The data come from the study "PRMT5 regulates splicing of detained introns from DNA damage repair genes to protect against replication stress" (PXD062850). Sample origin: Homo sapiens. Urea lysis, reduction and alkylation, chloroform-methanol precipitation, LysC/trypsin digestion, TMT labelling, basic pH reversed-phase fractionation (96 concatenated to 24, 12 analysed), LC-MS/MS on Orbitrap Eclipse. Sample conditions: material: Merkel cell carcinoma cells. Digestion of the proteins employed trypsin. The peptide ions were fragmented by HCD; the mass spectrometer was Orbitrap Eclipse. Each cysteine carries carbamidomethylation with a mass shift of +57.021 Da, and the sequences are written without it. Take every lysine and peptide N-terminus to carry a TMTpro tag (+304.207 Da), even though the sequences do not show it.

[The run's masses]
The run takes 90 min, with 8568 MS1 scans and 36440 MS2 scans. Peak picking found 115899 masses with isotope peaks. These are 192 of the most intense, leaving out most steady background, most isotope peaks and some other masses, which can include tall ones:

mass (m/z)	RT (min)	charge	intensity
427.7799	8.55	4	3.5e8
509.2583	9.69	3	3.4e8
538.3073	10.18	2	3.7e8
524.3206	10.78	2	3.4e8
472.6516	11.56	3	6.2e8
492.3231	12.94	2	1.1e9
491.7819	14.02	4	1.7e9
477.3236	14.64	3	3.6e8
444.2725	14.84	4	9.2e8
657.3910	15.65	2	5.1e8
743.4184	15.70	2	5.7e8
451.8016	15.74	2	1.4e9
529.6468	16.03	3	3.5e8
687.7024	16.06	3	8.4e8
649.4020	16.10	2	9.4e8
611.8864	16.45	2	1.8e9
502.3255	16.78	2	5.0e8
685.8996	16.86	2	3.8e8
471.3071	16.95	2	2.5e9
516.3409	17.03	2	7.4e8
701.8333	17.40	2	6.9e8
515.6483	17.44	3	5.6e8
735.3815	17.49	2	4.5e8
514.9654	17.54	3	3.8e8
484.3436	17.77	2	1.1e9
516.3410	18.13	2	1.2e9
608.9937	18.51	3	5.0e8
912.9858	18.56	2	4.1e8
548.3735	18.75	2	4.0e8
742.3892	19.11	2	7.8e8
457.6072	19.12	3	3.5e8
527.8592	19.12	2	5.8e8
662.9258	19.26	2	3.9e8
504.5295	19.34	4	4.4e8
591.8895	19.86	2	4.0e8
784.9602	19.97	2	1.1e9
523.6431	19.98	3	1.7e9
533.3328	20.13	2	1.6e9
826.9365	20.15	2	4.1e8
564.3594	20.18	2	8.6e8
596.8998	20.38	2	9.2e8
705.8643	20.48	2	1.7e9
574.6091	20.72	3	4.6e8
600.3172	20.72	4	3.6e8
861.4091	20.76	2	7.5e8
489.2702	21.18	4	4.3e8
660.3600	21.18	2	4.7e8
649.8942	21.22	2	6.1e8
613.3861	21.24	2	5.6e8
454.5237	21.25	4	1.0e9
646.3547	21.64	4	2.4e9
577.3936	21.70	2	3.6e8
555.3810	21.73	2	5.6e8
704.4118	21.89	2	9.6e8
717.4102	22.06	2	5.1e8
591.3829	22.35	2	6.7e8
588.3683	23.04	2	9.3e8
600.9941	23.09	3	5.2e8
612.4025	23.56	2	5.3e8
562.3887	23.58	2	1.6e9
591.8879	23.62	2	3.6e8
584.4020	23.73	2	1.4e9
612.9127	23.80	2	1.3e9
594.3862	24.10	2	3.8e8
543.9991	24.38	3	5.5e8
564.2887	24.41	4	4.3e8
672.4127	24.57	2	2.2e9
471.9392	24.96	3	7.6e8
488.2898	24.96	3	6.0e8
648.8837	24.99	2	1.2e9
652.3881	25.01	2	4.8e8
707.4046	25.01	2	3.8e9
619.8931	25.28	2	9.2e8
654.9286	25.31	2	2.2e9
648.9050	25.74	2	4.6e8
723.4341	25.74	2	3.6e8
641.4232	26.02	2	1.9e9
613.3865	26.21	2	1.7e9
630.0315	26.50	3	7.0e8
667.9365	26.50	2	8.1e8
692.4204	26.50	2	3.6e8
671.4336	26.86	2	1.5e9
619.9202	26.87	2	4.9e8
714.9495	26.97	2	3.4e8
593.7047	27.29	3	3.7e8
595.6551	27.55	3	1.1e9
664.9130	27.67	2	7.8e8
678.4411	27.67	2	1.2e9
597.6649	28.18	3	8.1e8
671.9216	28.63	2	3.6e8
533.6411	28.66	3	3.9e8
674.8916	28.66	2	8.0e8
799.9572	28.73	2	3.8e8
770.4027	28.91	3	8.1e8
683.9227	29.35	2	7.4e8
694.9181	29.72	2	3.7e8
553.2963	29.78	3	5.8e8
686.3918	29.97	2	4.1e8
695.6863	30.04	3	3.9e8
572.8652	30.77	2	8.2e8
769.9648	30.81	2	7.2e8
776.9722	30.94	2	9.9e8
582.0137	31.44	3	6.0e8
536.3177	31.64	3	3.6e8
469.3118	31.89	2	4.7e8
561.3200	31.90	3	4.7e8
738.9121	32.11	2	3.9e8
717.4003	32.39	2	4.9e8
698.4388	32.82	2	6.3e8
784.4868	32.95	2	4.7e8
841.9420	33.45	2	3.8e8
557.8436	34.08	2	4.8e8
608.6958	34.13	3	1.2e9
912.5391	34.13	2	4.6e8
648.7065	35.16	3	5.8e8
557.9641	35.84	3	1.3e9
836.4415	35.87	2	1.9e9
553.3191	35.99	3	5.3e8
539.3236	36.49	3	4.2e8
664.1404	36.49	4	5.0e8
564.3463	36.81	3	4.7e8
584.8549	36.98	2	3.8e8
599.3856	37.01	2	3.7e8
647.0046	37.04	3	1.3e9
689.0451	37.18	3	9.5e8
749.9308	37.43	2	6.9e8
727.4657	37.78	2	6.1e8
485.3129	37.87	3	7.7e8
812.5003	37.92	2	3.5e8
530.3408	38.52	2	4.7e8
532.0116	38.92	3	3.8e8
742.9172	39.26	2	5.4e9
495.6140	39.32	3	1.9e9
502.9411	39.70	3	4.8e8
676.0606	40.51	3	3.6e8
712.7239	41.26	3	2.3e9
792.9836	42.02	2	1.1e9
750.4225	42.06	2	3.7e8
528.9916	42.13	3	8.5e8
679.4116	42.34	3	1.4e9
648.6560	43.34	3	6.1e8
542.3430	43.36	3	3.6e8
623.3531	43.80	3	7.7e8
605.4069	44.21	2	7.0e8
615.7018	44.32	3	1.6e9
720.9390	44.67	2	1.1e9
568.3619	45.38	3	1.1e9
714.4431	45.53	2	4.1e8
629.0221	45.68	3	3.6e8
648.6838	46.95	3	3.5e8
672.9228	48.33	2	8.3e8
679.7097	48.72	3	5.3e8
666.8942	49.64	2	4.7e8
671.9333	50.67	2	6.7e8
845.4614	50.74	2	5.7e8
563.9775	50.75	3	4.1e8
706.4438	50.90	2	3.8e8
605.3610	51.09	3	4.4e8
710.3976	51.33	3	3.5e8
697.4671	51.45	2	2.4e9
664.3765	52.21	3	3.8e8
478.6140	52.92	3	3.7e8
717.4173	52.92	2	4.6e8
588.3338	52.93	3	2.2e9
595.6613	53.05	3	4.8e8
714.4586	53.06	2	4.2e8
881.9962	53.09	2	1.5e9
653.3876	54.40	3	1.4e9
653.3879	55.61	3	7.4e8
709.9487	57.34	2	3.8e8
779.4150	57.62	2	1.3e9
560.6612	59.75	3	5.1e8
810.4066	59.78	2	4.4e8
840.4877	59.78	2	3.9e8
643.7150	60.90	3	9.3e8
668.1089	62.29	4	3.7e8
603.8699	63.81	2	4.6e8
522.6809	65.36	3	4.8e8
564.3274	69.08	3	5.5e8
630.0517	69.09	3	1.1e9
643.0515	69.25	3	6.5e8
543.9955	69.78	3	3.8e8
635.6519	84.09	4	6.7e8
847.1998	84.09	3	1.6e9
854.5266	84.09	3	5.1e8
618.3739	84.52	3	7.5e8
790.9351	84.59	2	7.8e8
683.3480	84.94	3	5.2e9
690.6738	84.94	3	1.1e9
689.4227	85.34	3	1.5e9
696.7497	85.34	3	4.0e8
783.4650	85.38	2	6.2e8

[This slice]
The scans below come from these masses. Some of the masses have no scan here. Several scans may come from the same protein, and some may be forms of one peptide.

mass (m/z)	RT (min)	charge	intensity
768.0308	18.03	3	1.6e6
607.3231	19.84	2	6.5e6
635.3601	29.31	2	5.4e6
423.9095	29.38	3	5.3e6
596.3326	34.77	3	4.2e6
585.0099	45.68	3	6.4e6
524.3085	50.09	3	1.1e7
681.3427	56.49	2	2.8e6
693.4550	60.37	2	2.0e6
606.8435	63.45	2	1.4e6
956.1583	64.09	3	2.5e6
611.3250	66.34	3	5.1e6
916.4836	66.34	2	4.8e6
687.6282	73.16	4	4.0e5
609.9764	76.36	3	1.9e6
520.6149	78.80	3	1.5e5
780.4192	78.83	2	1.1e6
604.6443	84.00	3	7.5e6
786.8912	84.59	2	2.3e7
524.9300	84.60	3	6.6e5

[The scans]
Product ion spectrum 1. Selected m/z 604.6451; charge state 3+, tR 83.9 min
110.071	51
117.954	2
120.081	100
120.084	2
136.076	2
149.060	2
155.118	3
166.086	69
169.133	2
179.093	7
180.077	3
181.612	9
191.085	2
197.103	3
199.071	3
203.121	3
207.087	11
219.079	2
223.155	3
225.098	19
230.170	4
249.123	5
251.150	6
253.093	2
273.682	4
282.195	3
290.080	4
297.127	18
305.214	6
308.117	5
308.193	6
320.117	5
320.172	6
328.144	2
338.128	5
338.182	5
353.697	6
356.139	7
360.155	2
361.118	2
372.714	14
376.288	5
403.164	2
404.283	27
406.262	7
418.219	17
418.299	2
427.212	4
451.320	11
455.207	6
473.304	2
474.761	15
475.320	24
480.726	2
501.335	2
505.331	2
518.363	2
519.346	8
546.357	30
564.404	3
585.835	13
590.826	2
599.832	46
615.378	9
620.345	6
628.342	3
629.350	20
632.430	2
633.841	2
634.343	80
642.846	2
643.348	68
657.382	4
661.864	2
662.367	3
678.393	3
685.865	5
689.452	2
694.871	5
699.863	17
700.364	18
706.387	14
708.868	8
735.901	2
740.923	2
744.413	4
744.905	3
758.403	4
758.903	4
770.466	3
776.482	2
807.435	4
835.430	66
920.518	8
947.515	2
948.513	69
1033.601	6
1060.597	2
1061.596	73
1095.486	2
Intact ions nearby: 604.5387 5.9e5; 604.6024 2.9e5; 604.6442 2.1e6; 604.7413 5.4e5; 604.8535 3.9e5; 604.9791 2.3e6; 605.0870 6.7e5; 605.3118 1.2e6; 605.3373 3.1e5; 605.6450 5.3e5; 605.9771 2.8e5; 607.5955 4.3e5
Putative peptide: VAACELLHSMVMF
Chance of being right: 99%
Other possibilities: none close
Ion assignments:
mz,ion
110.071,immonium H
120.081,immonium F
166.086,y1
191.085,internal SM-CO
197.103,internal HS-CO
207.087,internal HS-H2O
219.079,internal SM
223.155,internal LH-CO
225.098,internal HS
251.150,internal LH
290.080,internal CE
297.127,y2
305.214,tag ion
320.172,internal LHS-H2O
338.128,internal HSM-H2O
338.182,internal LHS
356.139,internal HSM
361.118,internal ACE
376.288,a1
403.164,internal CEL
404.283,b1
455.207,internal HSMV
475.320,b2
518.363,a3
546.357,b3
590.826,b8-H2O++
599.832,b8++
634.343,b9-H2O++
643.348,b9++
678.393,a4
699.863,b10-H2O++
700.364,b10-H2O++ iso1
706.387,b4
708.868,b10++
758.403,b11++
758.903,b11++ iso1
807.435,a5
835.430,b5
920.518,a6
948.513,b6
1033.601,a7
1061.596,b7

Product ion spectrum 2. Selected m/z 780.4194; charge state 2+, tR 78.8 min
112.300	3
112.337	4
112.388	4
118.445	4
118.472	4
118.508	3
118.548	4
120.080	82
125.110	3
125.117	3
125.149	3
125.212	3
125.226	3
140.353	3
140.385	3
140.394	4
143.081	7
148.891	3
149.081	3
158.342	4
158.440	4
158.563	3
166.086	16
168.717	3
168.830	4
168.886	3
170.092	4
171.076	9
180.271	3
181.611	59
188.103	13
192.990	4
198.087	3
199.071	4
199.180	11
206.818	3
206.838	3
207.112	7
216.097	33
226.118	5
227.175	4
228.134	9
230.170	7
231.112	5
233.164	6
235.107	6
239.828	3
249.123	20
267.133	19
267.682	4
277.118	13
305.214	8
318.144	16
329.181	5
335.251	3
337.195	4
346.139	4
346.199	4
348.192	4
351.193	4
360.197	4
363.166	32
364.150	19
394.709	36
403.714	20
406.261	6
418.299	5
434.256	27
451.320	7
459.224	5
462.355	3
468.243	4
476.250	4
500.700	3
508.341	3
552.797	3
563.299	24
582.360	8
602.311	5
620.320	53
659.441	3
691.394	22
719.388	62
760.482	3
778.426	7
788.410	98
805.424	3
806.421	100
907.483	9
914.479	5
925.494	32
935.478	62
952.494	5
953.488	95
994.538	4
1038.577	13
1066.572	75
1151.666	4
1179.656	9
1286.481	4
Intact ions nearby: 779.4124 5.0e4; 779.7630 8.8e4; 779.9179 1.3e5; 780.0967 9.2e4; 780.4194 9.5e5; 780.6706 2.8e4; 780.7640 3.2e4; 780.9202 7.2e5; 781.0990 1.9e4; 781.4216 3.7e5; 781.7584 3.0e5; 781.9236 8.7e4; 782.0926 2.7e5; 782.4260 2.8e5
Putative peptide: EEGVSFLINTF
Chance of being right: 99%
Other possibilities: none close
Ion assignments:
mz,ion
120.080,immonium F
166.086,y1
188.103,internal NT-CO
198.087,internal NT-H2O
199.180,internal LI-CO
207.112,internal SF-CO
216.097,internal NT
227.175,internal LI
228.134,internal IN
235.107,internal SF
249.123,y2-H2O
267.133,y2
305.214,tag ion
329.181,internal INT
348.192,internal SFL
363.166,y3-H2O
364.150,y3-NH3
406.261,a1
434.256,b1
476.250,y4-H2O
563.299,b2
602.311,b3-H2O
620.320,b3
691.394,a4
719.388,b4
778.426,a5
788.410,b5-H2O
806.421,b5
925.494,a6
935.478,b6-H2O
953.488,b6
1038.577,a7
1066.572,b7
1151.666,a8
1179.656,b8

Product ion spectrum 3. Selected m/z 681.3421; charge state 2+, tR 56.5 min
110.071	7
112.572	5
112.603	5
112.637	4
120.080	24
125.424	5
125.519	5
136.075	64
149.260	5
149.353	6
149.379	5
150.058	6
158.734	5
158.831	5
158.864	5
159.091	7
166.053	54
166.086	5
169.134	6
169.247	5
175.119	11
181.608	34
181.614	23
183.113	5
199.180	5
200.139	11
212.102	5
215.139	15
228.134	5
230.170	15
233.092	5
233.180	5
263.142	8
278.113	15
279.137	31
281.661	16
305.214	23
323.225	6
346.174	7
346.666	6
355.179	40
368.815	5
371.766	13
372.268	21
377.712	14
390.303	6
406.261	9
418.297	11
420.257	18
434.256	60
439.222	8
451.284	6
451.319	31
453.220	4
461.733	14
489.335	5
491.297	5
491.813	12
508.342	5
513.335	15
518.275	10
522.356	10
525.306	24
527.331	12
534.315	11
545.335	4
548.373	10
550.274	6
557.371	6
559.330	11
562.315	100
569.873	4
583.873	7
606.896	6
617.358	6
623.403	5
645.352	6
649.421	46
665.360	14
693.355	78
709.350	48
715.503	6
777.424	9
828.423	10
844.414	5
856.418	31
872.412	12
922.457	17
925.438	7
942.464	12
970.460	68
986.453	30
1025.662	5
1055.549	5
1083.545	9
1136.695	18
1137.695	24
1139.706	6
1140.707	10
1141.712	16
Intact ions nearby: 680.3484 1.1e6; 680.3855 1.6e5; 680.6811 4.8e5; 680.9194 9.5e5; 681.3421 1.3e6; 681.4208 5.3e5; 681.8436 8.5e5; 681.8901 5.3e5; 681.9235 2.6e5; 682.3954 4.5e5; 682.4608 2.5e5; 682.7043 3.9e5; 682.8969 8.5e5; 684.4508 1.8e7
Putative peptide: EQMYNILM[Oxidation]
Chance of being right: 85%
Other possibilities: EQM[Oxidation]YNILM (10%)
Ion assignments (first sequence):
mz,ion
136.075,immonium Y
166.053,y1
215.139,y2-CH4SO
279.137,y2
305.214,tag ion
406.261,a1
434.256,b1
534.315,a2
562.315,b2
665.360,a3
693.355,b3
828.423,a4
856.418,b4
942.464,a5
970.460,b5
1055.549,a6
1083.545,b6

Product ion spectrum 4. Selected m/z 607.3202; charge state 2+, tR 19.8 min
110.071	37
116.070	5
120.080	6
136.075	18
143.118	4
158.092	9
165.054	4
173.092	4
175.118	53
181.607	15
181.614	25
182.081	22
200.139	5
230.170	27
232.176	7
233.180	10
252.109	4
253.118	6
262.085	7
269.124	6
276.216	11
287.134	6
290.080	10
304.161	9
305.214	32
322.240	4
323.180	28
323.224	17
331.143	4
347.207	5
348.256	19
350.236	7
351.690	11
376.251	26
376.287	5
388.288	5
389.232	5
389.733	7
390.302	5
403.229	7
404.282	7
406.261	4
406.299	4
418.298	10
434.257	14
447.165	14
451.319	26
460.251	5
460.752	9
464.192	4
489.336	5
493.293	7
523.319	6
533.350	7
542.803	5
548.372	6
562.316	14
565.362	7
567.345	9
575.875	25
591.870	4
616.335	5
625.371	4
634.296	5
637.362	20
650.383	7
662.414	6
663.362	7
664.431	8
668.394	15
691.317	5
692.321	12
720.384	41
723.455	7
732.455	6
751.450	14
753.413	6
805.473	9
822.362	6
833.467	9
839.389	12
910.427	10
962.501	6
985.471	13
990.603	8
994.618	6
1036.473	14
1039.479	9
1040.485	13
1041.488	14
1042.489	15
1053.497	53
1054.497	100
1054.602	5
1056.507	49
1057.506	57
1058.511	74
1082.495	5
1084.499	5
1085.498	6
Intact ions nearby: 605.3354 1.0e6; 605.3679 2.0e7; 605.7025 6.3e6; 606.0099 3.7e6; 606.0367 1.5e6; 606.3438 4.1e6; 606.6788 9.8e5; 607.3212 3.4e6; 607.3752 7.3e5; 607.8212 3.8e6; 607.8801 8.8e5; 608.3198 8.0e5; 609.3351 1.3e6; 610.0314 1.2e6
Putative peptide: AFGGLCER
Chance of being right: 90%
Other possibilities: none close
Ion assignments:
mz,ion
120.080,immonium F
158.092,y1-NH3
175.118,y1
287.134,y2-NH3
304.161,y2
305.214,tag ion
348.256,a1
376.251,b1
447.165,y3-NH3
464.192,y3
523.319,b2
634.296,y5
637.362,b4
691.317,y6

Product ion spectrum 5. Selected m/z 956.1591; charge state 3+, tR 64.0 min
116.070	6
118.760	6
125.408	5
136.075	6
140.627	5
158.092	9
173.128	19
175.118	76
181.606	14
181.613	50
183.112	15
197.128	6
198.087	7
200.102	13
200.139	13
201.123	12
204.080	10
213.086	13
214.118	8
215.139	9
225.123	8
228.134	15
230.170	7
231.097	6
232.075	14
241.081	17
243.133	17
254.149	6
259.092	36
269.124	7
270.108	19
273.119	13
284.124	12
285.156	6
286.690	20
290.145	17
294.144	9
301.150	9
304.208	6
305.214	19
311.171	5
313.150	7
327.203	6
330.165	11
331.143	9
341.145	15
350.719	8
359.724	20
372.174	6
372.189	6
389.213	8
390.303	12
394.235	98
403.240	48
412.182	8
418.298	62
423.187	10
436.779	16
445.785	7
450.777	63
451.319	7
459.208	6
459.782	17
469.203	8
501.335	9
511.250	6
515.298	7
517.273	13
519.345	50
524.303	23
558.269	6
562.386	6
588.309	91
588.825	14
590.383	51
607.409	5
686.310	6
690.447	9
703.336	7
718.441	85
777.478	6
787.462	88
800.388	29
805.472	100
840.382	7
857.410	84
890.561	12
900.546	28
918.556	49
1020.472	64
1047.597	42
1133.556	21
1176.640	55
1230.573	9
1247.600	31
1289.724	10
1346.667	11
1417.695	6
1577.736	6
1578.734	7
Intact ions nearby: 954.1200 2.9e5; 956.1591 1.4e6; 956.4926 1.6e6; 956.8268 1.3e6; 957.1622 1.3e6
Putative peptide: ITAQSIEELCAVNLYGPDAQVDR
Chance of being right: 99%
Other possibilities: none close
Ion assignments:
mz,ion
136.075,immonium Y
158.092,y1-NH3
173.128,internal SI-CO
175.118,y1
183.112,internal SI-H2O
200.102,internal AQ
200.139,internal NL-CO
201.123,internal SI
204.080,internal CA-CO
213.086,internal PD
214.118,internal VN
215.139,internal IE-CO
225.123,internal IE-H2O
228.134,internal NL
231.097,internal EE-CO
232.075,internal CA
241.081,internal EE-H2O
243.133,internal IE
259.092,internal EE
270.108,internal GPD
273.119,y2-NH3
284.124,internal PDA
285.156,internal AVN
290.145,y2
301.150,internal TAQ
305.214,tag ion
327.203,internal VNL
330.165,internal SIE
331.143,internal CAV
341.145,internal GPDA
372.174,internal IEE
372.189,y3-NH3
389.213,y3
390.303,a1
412.182,internal PDAQ
418.298,b1
459.208,internal SIEE
501.335,b2-H2O
511.250,internal PDAQV
517.273,y4
519.345,b2
562.386,a3
588.309,y5
590.383,b3
686.310,y6-NH3
690.447,a4
703.336,y6
718.441,b4
777.478,a5
787.462,b5-H2O
800.388,y7
805.472,b5
840.382,y8-NH3
857.410,y8
890.561,a6
900.546,b6-H2O
918.556,b6
1020.472,y9
1047.597,b7
1133.556,y10
1176.640,b8
1230.573,y11-NH3
1247.600,y11
1289.724,b9
1346.667,y12
1417.695,y13
1577.736,y14
1578.734,y14 iso1

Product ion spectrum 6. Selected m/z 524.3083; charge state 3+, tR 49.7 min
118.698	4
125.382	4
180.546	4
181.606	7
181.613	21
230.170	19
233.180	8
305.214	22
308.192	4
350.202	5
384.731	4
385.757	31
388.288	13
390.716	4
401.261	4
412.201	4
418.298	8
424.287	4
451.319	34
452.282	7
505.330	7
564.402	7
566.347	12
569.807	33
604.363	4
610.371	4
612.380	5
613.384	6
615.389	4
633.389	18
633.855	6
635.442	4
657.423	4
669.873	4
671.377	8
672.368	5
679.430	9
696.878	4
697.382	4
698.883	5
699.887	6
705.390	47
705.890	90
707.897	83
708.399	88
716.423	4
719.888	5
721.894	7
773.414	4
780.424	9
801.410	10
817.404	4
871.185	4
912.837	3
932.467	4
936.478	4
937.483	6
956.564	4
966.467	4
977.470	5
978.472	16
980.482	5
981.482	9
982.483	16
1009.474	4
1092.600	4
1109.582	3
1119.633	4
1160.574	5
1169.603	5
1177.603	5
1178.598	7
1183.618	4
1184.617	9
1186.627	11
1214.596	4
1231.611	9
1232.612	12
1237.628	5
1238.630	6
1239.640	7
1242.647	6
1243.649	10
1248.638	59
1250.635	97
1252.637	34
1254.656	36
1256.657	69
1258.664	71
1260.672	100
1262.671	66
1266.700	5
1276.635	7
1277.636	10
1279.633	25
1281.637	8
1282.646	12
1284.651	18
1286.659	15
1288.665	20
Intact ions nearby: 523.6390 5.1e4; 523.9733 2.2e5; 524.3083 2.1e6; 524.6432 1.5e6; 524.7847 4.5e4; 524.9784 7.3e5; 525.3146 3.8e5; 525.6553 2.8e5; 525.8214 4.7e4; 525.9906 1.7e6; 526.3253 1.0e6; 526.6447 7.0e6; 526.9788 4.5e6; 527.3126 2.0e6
Putative peptide: no peptide assigned

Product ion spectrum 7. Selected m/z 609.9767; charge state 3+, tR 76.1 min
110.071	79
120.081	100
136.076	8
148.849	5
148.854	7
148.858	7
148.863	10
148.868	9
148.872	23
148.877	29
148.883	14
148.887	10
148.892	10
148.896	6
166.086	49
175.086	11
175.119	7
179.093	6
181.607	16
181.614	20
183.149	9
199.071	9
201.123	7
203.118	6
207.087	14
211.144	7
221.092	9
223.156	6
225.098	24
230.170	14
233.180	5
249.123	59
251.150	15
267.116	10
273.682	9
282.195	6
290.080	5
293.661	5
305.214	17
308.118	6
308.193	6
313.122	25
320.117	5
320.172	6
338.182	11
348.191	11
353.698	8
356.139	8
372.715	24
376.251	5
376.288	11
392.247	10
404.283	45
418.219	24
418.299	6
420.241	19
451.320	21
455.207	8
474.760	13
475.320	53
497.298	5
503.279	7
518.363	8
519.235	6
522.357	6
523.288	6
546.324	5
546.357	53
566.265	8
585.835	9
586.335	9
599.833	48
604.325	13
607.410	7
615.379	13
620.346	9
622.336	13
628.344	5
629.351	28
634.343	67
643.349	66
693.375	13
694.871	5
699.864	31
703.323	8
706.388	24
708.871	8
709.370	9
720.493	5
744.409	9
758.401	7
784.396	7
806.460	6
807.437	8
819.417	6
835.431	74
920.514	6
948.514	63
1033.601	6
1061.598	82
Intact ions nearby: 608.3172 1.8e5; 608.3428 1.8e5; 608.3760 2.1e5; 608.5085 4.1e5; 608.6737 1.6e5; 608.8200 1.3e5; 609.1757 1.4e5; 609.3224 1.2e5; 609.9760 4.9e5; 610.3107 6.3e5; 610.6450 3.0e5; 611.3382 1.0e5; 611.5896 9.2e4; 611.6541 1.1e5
Against scan 1, this peptide measures about 15.99 Da heavier. Shared peaks include that scan's b5, b6, b7, b8++, b9++, b10++, b11++ and y1. Shifted by that mass: that scan's y2 to 313.122.
Putative peptide: VAACELLHSMVM[Oxidation]F
Chance of being right: 99%
Other possibilities: none close
Ion assignments:
mz,ion
110.071,immonium H
120.081,immonium F
166.086,y1
207.087,internal HS-H2O
223.156,internal LH-CO
225.098,internal HS
249.123,y2-CH4SO
251.150,internal LH
290.080,internal CE
305.214,tag ion
313.122,y2
320.172,internal LHS-H2O
338.182,internal LHS
348.191,y3-CH4SO
356.139,internal HSM
376.288,a1
404.283,b1
455.207,internal HSMV
475.320,b2
518.363,a3
546.357,b3
566.265,y5-CH4SO
599.833,b8++
634.343,b9-H2O++
643.349,b9++
699.864,b10-H2O++
703.323,y6-CH4SO
706.388,b4
708.871,b10++
709.370,b10++ iso1
758.401,b11++
807.437,a5
835.431,b5
920.514,a6
948.514,b6
1033.601,a7
1061.598,b7

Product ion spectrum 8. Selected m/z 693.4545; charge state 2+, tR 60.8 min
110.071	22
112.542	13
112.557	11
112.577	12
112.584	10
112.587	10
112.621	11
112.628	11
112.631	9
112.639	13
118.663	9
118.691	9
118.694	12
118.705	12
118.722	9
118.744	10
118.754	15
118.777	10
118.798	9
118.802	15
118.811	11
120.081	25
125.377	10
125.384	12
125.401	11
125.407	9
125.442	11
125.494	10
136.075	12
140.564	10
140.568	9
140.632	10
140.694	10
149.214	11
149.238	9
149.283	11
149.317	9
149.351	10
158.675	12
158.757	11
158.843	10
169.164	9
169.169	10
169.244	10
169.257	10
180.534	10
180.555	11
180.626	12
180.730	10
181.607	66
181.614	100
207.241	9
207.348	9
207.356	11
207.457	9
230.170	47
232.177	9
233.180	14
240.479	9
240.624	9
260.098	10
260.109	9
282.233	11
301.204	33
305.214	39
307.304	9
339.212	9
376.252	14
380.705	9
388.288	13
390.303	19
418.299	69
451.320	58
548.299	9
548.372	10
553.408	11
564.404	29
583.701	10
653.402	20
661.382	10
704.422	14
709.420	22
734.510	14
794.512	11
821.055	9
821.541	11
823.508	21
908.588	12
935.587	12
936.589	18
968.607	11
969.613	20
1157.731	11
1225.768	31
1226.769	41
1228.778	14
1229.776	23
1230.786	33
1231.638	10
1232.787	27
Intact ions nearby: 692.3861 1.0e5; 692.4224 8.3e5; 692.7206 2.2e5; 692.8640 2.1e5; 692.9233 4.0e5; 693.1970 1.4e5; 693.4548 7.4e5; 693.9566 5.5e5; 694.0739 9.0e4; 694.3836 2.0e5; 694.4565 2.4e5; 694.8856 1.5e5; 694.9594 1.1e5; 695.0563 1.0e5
Putative peptide: LFSGILK
Chance of being right: 90%
Other possibilities: IFSGLLK (5%)
Ion assignments (first sequence):
mz,ion
120.081,immonium F
305.214,tag ion
390.303,a1
418.299,b1
451.320,y1
564.404,y2
709.420,b4
734.510,y4
821.541,y5
935.587,b6
968.607,y6

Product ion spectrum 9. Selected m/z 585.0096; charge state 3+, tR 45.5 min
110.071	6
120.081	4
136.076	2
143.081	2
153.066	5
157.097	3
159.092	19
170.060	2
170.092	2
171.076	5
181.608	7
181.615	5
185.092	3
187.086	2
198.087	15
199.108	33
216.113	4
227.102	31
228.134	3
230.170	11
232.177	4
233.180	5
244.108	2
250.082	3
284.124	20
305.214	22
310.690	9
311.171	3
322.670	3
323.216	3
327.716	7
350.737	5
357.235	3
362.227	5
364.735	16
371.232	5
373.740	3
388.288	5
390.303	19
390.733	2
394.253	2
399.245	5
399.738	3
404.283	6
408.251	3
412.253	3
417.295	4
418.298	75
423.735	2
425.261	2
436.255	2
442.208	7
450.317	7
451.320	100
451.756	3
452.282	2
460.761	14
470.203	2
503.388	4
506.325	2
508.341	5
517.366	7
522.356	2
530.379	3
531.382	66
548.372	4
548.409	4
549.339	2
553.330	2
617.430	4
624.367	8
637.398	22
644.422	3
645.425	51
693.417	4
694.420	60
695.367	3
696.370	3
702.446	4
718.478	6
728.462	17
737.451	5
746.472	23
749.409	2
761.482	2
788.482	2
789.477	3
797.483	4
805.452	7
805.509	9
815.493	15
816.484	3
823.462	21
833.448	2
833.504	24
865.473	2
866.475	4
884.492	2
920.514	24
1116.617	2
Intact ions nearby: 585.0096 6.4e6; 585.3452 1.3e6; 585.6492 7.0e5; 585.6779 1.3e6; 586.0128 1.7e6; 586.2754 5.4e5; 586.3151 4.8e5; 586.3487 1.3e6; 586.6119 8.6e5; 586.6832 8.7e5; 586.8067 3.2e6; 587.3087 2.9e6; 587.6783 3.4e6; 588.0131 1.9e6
Putative peptide: LLNTSPEGWK
Chance of being right: 99%
Other possibilities: none close
Ion assignments:
mz,ion
157.097,internal SP-CO
159.092,immonium W
185.092,internal SP
199.108,internal PE-CO
216.113,internal GW-CO
227.102,internal PE
228.134,internal LN
244.108,internal GW
284.124,internal PEG
305.214,tag ion
310.690,y2-NH3++
390.303,a1
418.298,b1
451.320,y1
451.756,y5-H2O++
460.761,y5++
470.203,internal PEGW
503.388,a2
531.382,b2
617.430,a3
637.398,y2
645.425,b3
694.420,y3
718.478,a4
728.462,b4-H2O
746.472,b4
805.452,y4-H2O
805.509,a5
815.493,b5-H2O
816.484,b5-NH3
823.462,y4
833.504,b5
920.514,y5
1116.617,b8

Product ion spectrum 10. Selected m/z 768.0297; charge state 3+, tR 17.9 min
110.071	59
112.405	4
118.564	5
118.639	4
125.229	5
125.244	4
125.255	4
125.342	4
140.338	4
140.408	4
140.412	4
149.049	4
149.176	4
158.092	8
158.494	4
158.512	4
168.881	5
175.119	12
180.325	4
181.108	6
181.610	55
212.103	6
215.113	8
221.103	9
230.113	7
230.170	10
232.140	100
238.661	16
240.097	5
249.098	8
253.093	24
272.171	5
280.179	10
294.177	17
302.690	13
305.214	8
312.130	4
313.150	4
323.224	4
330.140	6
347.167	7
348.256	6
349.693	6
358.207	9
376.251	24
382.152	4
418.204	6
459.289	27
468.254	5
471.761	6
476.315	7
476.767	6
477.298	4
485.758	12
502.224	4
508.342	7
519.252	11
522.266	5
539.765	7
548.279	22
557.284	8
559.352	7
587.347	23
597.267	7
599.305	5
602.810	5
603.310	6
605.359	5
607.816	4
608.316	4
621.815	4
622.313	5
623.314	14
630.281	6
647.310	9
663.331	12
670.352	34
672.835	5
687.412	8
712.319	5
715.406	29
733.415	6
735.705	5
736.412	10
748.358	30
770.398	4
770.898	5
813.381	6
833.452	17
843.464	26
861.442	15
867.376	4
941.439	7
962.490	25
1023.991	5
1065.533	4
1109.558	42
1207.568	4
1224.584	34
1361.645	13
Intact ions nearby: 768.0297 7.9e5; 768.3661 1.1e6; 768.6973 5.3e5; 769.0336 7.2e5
Putative peptide: unassigned

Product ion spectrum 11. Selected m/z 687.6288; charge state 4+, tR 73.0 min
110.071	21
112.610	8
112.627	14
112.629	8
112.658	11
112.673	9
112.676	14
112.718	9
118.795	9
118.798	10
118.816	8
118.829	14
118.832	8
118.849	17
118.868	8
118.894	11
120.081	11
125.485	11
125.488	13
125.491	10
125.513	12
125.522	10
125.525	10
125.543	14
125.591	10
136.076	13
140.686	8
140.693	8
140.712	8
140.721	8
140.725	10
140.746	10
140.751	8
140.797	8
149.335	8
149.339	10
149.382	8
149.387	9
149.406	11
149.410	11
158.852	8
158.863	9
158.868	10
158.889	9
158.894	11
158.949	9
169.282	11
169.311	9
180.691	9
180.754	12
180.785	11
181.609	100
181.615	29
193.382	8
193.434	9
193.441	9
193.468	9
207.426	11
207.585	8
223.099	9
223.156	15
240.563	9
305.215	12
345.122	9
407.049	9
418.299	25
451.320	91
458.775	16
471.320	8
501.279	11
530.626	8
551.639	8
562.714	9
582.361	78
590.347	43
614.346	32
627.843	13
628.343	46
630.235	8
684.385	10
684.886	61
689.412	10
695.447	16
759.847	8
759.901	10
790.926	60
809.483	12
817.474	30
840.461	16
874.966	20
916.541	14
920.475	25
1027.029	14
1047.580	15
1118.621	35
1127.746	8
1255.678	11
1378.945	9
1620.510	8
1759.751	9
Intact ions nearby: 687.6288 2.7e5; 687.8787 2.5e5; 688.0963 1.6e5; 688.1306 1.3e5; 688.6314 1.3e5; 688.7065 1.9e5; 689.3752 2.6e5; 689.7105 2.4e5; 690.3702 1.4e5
Putative peptide: IGDVQVMAHLPDVCVNLMK
Chance of being right: 99%
Other possibilities: none close
Ion assignments:
mz,ion
110.071,immonium H
305.215,tag ion
418.299,b1
451.320,y1
582.361,y2
590.347,b3
628.343,b9++
684.886,b10++
689.412,b4
695.447,y3
790.926,b12++
809.483,y4
817.474,b5
840.461,b13++
916.541,b6
920.475,b14++
1027.029,b16++
1047.580,b7
1118.621,b8
1255.678,b9

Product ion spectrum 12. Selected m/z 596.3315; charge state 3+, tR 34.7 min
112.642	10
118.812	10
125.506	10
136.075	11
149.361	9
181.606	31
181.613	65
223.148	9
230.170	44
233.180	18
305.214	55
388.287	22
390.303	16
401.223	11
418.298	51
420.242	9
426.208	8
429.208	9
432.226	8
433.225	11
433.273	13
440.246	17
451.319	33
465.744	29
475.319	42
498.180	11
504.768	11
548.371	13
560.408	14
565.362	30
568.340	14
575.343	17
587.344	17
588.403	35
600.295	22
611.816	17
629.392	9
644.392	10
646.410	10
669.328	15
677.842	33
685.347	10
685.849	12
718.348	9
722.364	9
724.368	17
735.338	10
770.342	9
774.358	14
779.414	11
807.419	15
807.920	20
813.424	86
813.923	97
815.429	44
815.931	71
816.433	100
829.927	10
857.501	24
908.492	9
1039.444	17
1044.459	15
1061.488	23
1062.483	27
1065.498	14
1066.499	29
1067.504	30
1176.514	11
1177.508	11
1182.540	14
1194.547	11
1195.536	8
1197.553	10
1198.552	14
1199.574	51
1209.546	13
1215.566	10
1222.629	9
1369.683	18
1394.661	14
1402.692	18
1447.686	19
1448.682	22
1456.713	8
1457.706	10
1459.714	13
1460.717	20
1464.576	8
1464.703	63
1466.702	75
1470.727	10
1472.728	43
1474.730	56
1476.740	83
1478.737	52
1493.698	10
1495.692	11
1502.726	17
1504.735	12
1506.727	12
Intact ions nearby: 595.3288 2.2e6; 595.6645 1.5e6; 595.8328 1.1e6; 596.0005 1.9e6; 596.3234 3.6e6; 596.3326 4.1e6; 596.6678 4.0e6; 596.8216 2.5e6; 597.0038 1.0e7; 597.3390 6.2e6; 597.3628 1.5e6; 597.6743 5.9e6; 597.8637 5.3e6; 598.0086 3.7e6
Putative peptide: LGLPGDEVDNK with a sodium ion in place of a proton (+21.982 Da) (unlocalised)
Chance of being right: 90%
Other possibilities: none close
Ion assignments:
mz,ion
305.214,tag ion
390.303,a1
401.223,y4++
418.298,b1
451.319,y1
465.744,y5++
475.319,b2
560.408,a3
565.362,y2
588.403,b3
600.295,y8++
685.347,y10++
685.849,y10++ iso1
857.501,b6
1199.574,y8
1222.629,b9
1369.683,y10

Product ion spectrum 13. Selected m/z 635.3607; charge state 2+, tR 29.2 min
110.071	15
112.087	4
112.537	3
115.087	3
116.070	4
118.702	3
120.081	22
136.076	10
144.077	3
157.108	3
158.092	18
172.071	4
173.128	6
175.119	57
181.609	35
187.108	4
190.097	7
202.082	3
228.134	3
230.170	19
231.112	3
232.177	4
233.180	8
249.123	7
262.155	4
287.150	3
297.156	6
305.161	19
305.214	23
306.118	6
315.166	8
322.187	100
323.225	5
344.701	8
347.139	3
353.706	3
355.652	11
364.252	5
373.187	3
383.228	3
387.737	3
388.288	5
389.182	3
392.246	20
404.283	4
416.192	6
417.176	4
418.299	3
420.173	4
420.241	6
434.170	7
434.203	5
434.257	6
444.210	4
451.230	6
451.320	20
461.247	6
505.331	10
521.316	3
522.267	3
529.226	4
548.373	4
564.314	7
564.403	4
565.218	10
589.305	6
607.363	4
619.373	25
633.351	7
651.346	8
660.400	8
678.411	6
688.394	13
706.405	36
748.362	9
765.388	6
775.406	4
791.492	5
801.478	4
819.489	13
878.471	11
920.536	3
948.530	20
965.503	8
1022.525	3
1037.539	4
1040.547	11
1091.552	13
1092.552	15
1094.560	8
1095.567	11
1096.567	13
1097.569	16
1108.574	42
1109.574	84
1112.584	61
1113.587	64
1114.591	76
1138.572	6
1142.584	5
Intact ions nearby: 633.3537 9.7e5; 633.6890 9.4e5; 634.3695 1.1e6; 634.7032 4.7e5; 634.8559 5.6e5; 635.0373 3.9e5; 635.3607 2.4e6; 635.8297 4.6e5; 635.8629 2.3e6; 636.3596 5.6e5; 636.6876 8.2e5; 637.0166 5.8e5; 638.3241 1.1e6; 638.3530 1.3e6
Putative peptide: SLNSIEFR
Chance of being right: 99%
Other possibilities: none close
Ion assignments:
mz,ion
112.087,immonium R-NH3
120.081,immonium F
157.108,y1-H2O
158.092,y1-NH3
175.119,y1
297.156,internal LNS-H2O
305.161,y2-NH3
305.214,tag ion
315.166,internal LNS
322.187,y2
364.252,a1
392.246,b1
434.203,y3-NH3
444.210,internal NSIE
451.230,y3
505.331,b2
564.314,y4
619.373,b3
651.346,y5
678.411,a4
688.394,b4-H2O
706.405,b4
748.362,y6-NH3
765.388,y6
791.492,a5
801.478,b5-H2O
819.489,b5
878.471,y7
920.536,a6
948.530,b6

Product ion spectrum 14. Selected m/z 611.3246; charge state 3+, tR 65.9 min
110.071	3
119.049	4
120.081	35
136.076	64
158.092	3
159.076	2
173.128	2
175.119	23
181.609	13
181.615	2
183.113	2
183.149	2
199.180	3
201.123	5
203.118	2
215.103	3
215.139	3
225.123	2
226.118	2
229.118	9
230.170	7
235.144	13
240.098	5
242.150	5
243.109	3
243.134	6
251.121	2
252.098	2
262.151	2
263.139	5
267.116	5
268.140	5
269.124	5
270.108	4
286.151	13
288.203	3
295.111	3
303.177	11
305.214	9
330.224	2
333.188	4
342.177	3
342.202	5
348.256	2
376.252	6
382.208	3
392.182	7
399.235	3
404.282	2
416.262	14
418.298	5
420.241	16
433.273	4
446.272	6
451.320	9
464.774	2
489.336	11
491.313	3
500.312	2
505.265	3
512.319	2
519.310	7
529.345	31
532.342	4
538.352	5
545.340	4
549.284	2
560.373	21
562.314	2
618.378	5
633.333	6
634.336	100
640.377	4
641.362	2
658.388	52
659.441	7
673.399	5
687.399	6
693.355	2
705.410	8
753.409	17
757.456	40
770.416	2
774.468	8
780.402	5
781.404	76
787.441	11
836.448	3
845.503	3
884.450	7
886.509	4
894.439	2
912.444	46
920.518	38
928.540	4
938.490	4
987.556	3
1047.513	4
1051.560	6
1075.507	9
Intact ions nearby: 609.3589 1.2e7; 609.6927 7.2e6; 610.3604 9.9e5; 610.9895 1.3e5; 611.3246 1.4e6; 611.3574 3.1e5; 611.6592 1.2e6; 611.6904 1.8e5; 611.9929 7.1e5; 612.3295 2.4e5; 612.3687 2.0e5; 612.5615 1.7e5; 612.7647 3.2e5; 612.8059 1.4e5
Putative peptide: DVDFMYVELIQR
Chance of being right: 99%
Other possibilities: none close
Ion assignments:
mz,ion
120.081,immonium F
136.076,immonium Y
158.092,y1-NH3
175.119,y1
201.123,internal VE-CO
215.103,internal VD
215.139,internal EL-CO
225.123,internal EL-H2O
229.118,internal VE
235.144,internal YV-CO
242.150,internal IQ
243.134,internal EL
263.139,internal YV
267.116,internal MY-CO
286.151,y2-NH3
295.111,internal MY
303.177,y2
305.214,tag ion
342.202,internal VEL
392.182,internal YVE
399.235,y3-NH3
416.262,y3
420.241,b1
491.313,a2
505.265,internal YVEL
512.319,y4-NH3
519.310,b2
529.345,y4
634.336,b3
640.377,y5-H2O
641.362,y5-NH3
658.388,y5
753.409,a4
757.456,y6
781.404,b4
884.450,a5
894.439,b5-H2O
912.444,b5
920.518,y7
1047.513,a6
1051.560,y8
1075.507,b6

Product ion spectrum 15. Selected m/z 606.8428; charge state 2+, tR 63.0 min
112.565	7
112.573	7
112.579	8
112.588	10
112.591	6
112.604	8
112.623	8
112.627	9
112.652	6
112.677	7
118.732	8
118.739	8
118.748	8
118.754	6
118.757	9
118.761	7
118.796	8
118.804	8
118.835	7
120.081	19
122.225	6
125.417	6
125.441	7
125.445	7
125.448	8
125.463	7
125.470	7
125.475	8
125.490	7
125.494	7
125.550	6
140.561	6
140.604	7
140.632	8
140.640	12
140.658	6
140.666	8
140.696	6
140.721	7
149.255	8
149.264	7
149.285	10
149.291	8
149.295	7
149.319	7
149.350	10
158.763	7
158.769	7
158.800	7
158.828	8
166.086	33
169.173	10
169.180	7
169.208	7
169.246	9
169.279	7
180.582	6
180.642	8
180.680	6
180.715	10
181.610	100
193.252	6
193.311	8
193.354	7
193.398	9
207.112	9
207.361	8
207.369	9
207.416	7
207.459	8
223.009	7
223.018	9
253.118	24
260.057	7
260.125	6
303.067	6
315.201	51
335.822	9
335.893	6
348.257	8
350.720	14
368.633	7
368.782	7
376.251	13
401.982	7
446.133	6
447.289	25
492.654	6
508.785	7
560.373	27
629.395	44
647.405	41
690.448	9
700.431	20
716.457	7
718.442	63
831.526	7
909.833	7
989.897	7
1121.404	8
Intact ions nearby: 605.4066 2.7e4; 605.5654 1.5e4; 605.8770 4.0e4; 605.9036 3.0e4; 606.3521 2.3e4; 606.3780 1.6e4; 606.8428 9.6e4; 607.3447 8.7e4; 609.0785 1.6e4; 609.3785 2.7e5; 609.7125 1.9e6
Putative peptide: AALSALESF
Chance of being right: 99%
Other possibilities: none close
Ion assignments:
mz,ion
120.081,immonium F
166.086,y1
253.118,y2
348.257,a1
376.251,b1
447.289,b2
560.373,b3
629.395,b4-H2O
647.405,b4
690.448,a5
700.431,b5-H2O
718.442,b5
831.526,b6

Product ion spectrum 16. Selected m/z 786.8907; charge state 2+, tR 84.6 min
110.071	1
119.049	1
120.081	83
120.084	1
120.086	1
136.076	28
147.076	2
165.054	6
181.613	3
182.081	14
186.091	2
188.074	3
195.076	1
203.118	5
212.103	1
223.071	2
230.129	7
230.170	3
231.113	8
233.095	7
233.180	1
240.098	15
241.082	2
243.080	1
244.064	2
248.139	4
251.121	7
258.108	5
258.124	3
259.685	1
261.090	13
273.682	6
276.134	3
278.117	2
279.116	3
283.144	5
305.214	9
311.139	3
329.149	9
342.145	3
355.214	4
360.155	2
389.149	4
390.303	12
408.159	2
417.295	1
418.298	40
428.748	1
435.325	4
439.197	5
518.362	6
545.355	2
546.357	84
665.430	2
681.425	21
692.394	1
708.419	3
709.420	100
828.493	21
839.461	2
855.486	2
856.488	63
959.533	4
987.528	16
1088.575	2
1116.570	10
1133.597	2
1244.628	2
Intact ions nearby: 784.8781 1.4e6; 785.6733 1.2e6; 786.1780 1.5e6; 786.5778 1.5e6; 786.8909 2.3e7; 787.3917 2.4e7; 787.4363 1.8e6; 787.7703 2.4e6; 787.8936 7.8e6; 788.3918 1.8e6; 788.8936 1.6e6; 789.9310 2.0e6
Putative peptide: LQYFMEQFY
Chance of being right: 99%
Other possibilities: none close
Ion assignments:
mz,ion
120.081,immonium F
136.076,immonium Y
182.081,y1
233.095,internal ME-CO
240.098,internal EQ-H2O
243.080,internal ME-H2O
248.139,internal QF-CO
251.121,internal FM-CO
258.108,internal EQ
261.090,internal ME
276.134,internal QF
279.116,internal FM
305.214,tag ion
311.139,y2-H2O
329.149,y2
389.149,internal MEQ
390.303,a1
408.159,internal FME
418.298,b1
439.197,y3-H2O
518.362,a2
546.357,b2
681.425,a3
692.394,b3-NH3
709.420,b3
828.493,a4
839.461,b4-NH3
856.488,b4
959.533,a5
987.528,b5
1088.575,a6
1116.570,b6
1244.628,b7

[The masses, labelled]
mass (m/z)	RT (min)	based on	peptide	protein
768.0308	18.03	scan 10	unknown	-
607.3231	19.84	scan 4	AFGGLCER	PRKDC
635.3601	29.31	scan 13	SLNSIEFR	PRKDC
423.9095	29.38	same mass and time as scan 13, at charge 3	SLNSIEFR	PRKDC
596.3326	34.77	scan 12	LGLPGDEVDNK with a sodium ion in place of a proton (+21.982 Da) (unlocalised)	PRKDC
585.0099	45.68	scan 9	LLNTSPEGWK	PRKDC
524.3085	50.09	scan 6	unknown	-
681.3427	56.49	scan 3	EQMYNILM[Oxidation] (site uncertain)	PRKDC
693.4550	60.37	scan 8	LFSGILK	PRKDC (or a close relative)
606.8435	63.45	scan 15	AALSALESF	PRKDC
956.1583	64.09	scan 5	ITAQSIEELCAVNLYGPDAQVDR	PRKDC
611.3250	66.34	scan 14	DVDFMYVELIQR	PRKDC
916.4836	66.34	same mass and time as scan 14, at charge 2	DVDFMYVELIQR	PRKDC
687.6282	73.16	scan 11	IGDVQVMAHLPDVCVNLMK	PRKDC
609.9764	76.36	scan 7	VAACELLHSMVM[Oxidation]F	PRKDC
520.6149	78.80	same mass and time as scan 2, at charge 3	EEGVSFLINTF	PRKDC
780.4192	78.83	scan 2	EEGVSFLINTF	PRKDC
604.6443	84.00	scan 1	VAACELLHSMVMF	PRKDC
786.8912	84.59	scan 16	LQYFMEQFY	PRKDC
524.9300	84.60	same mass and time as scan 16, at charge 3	LQYFMEQFY	PRKDC

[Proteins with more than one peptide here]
- Scans 1, 2, 3, 4, 5, 7, 8, 9, 11, 12, 13, 14, 15 and 16: 13 peptides of DNA-dependent protein kinase catalytic subunit (PRKDC, P78527). These scans cover residues 72-79, 311-319, 338-346, 380-391, 928-940, 1214-1224, 1348-1357, 1386-1404, 1423-1445, 1520-1527, 2471-2478, 2705-2715 and 2812-2818 of its 4128 residues. 1 of the peptides could also come from a close relative.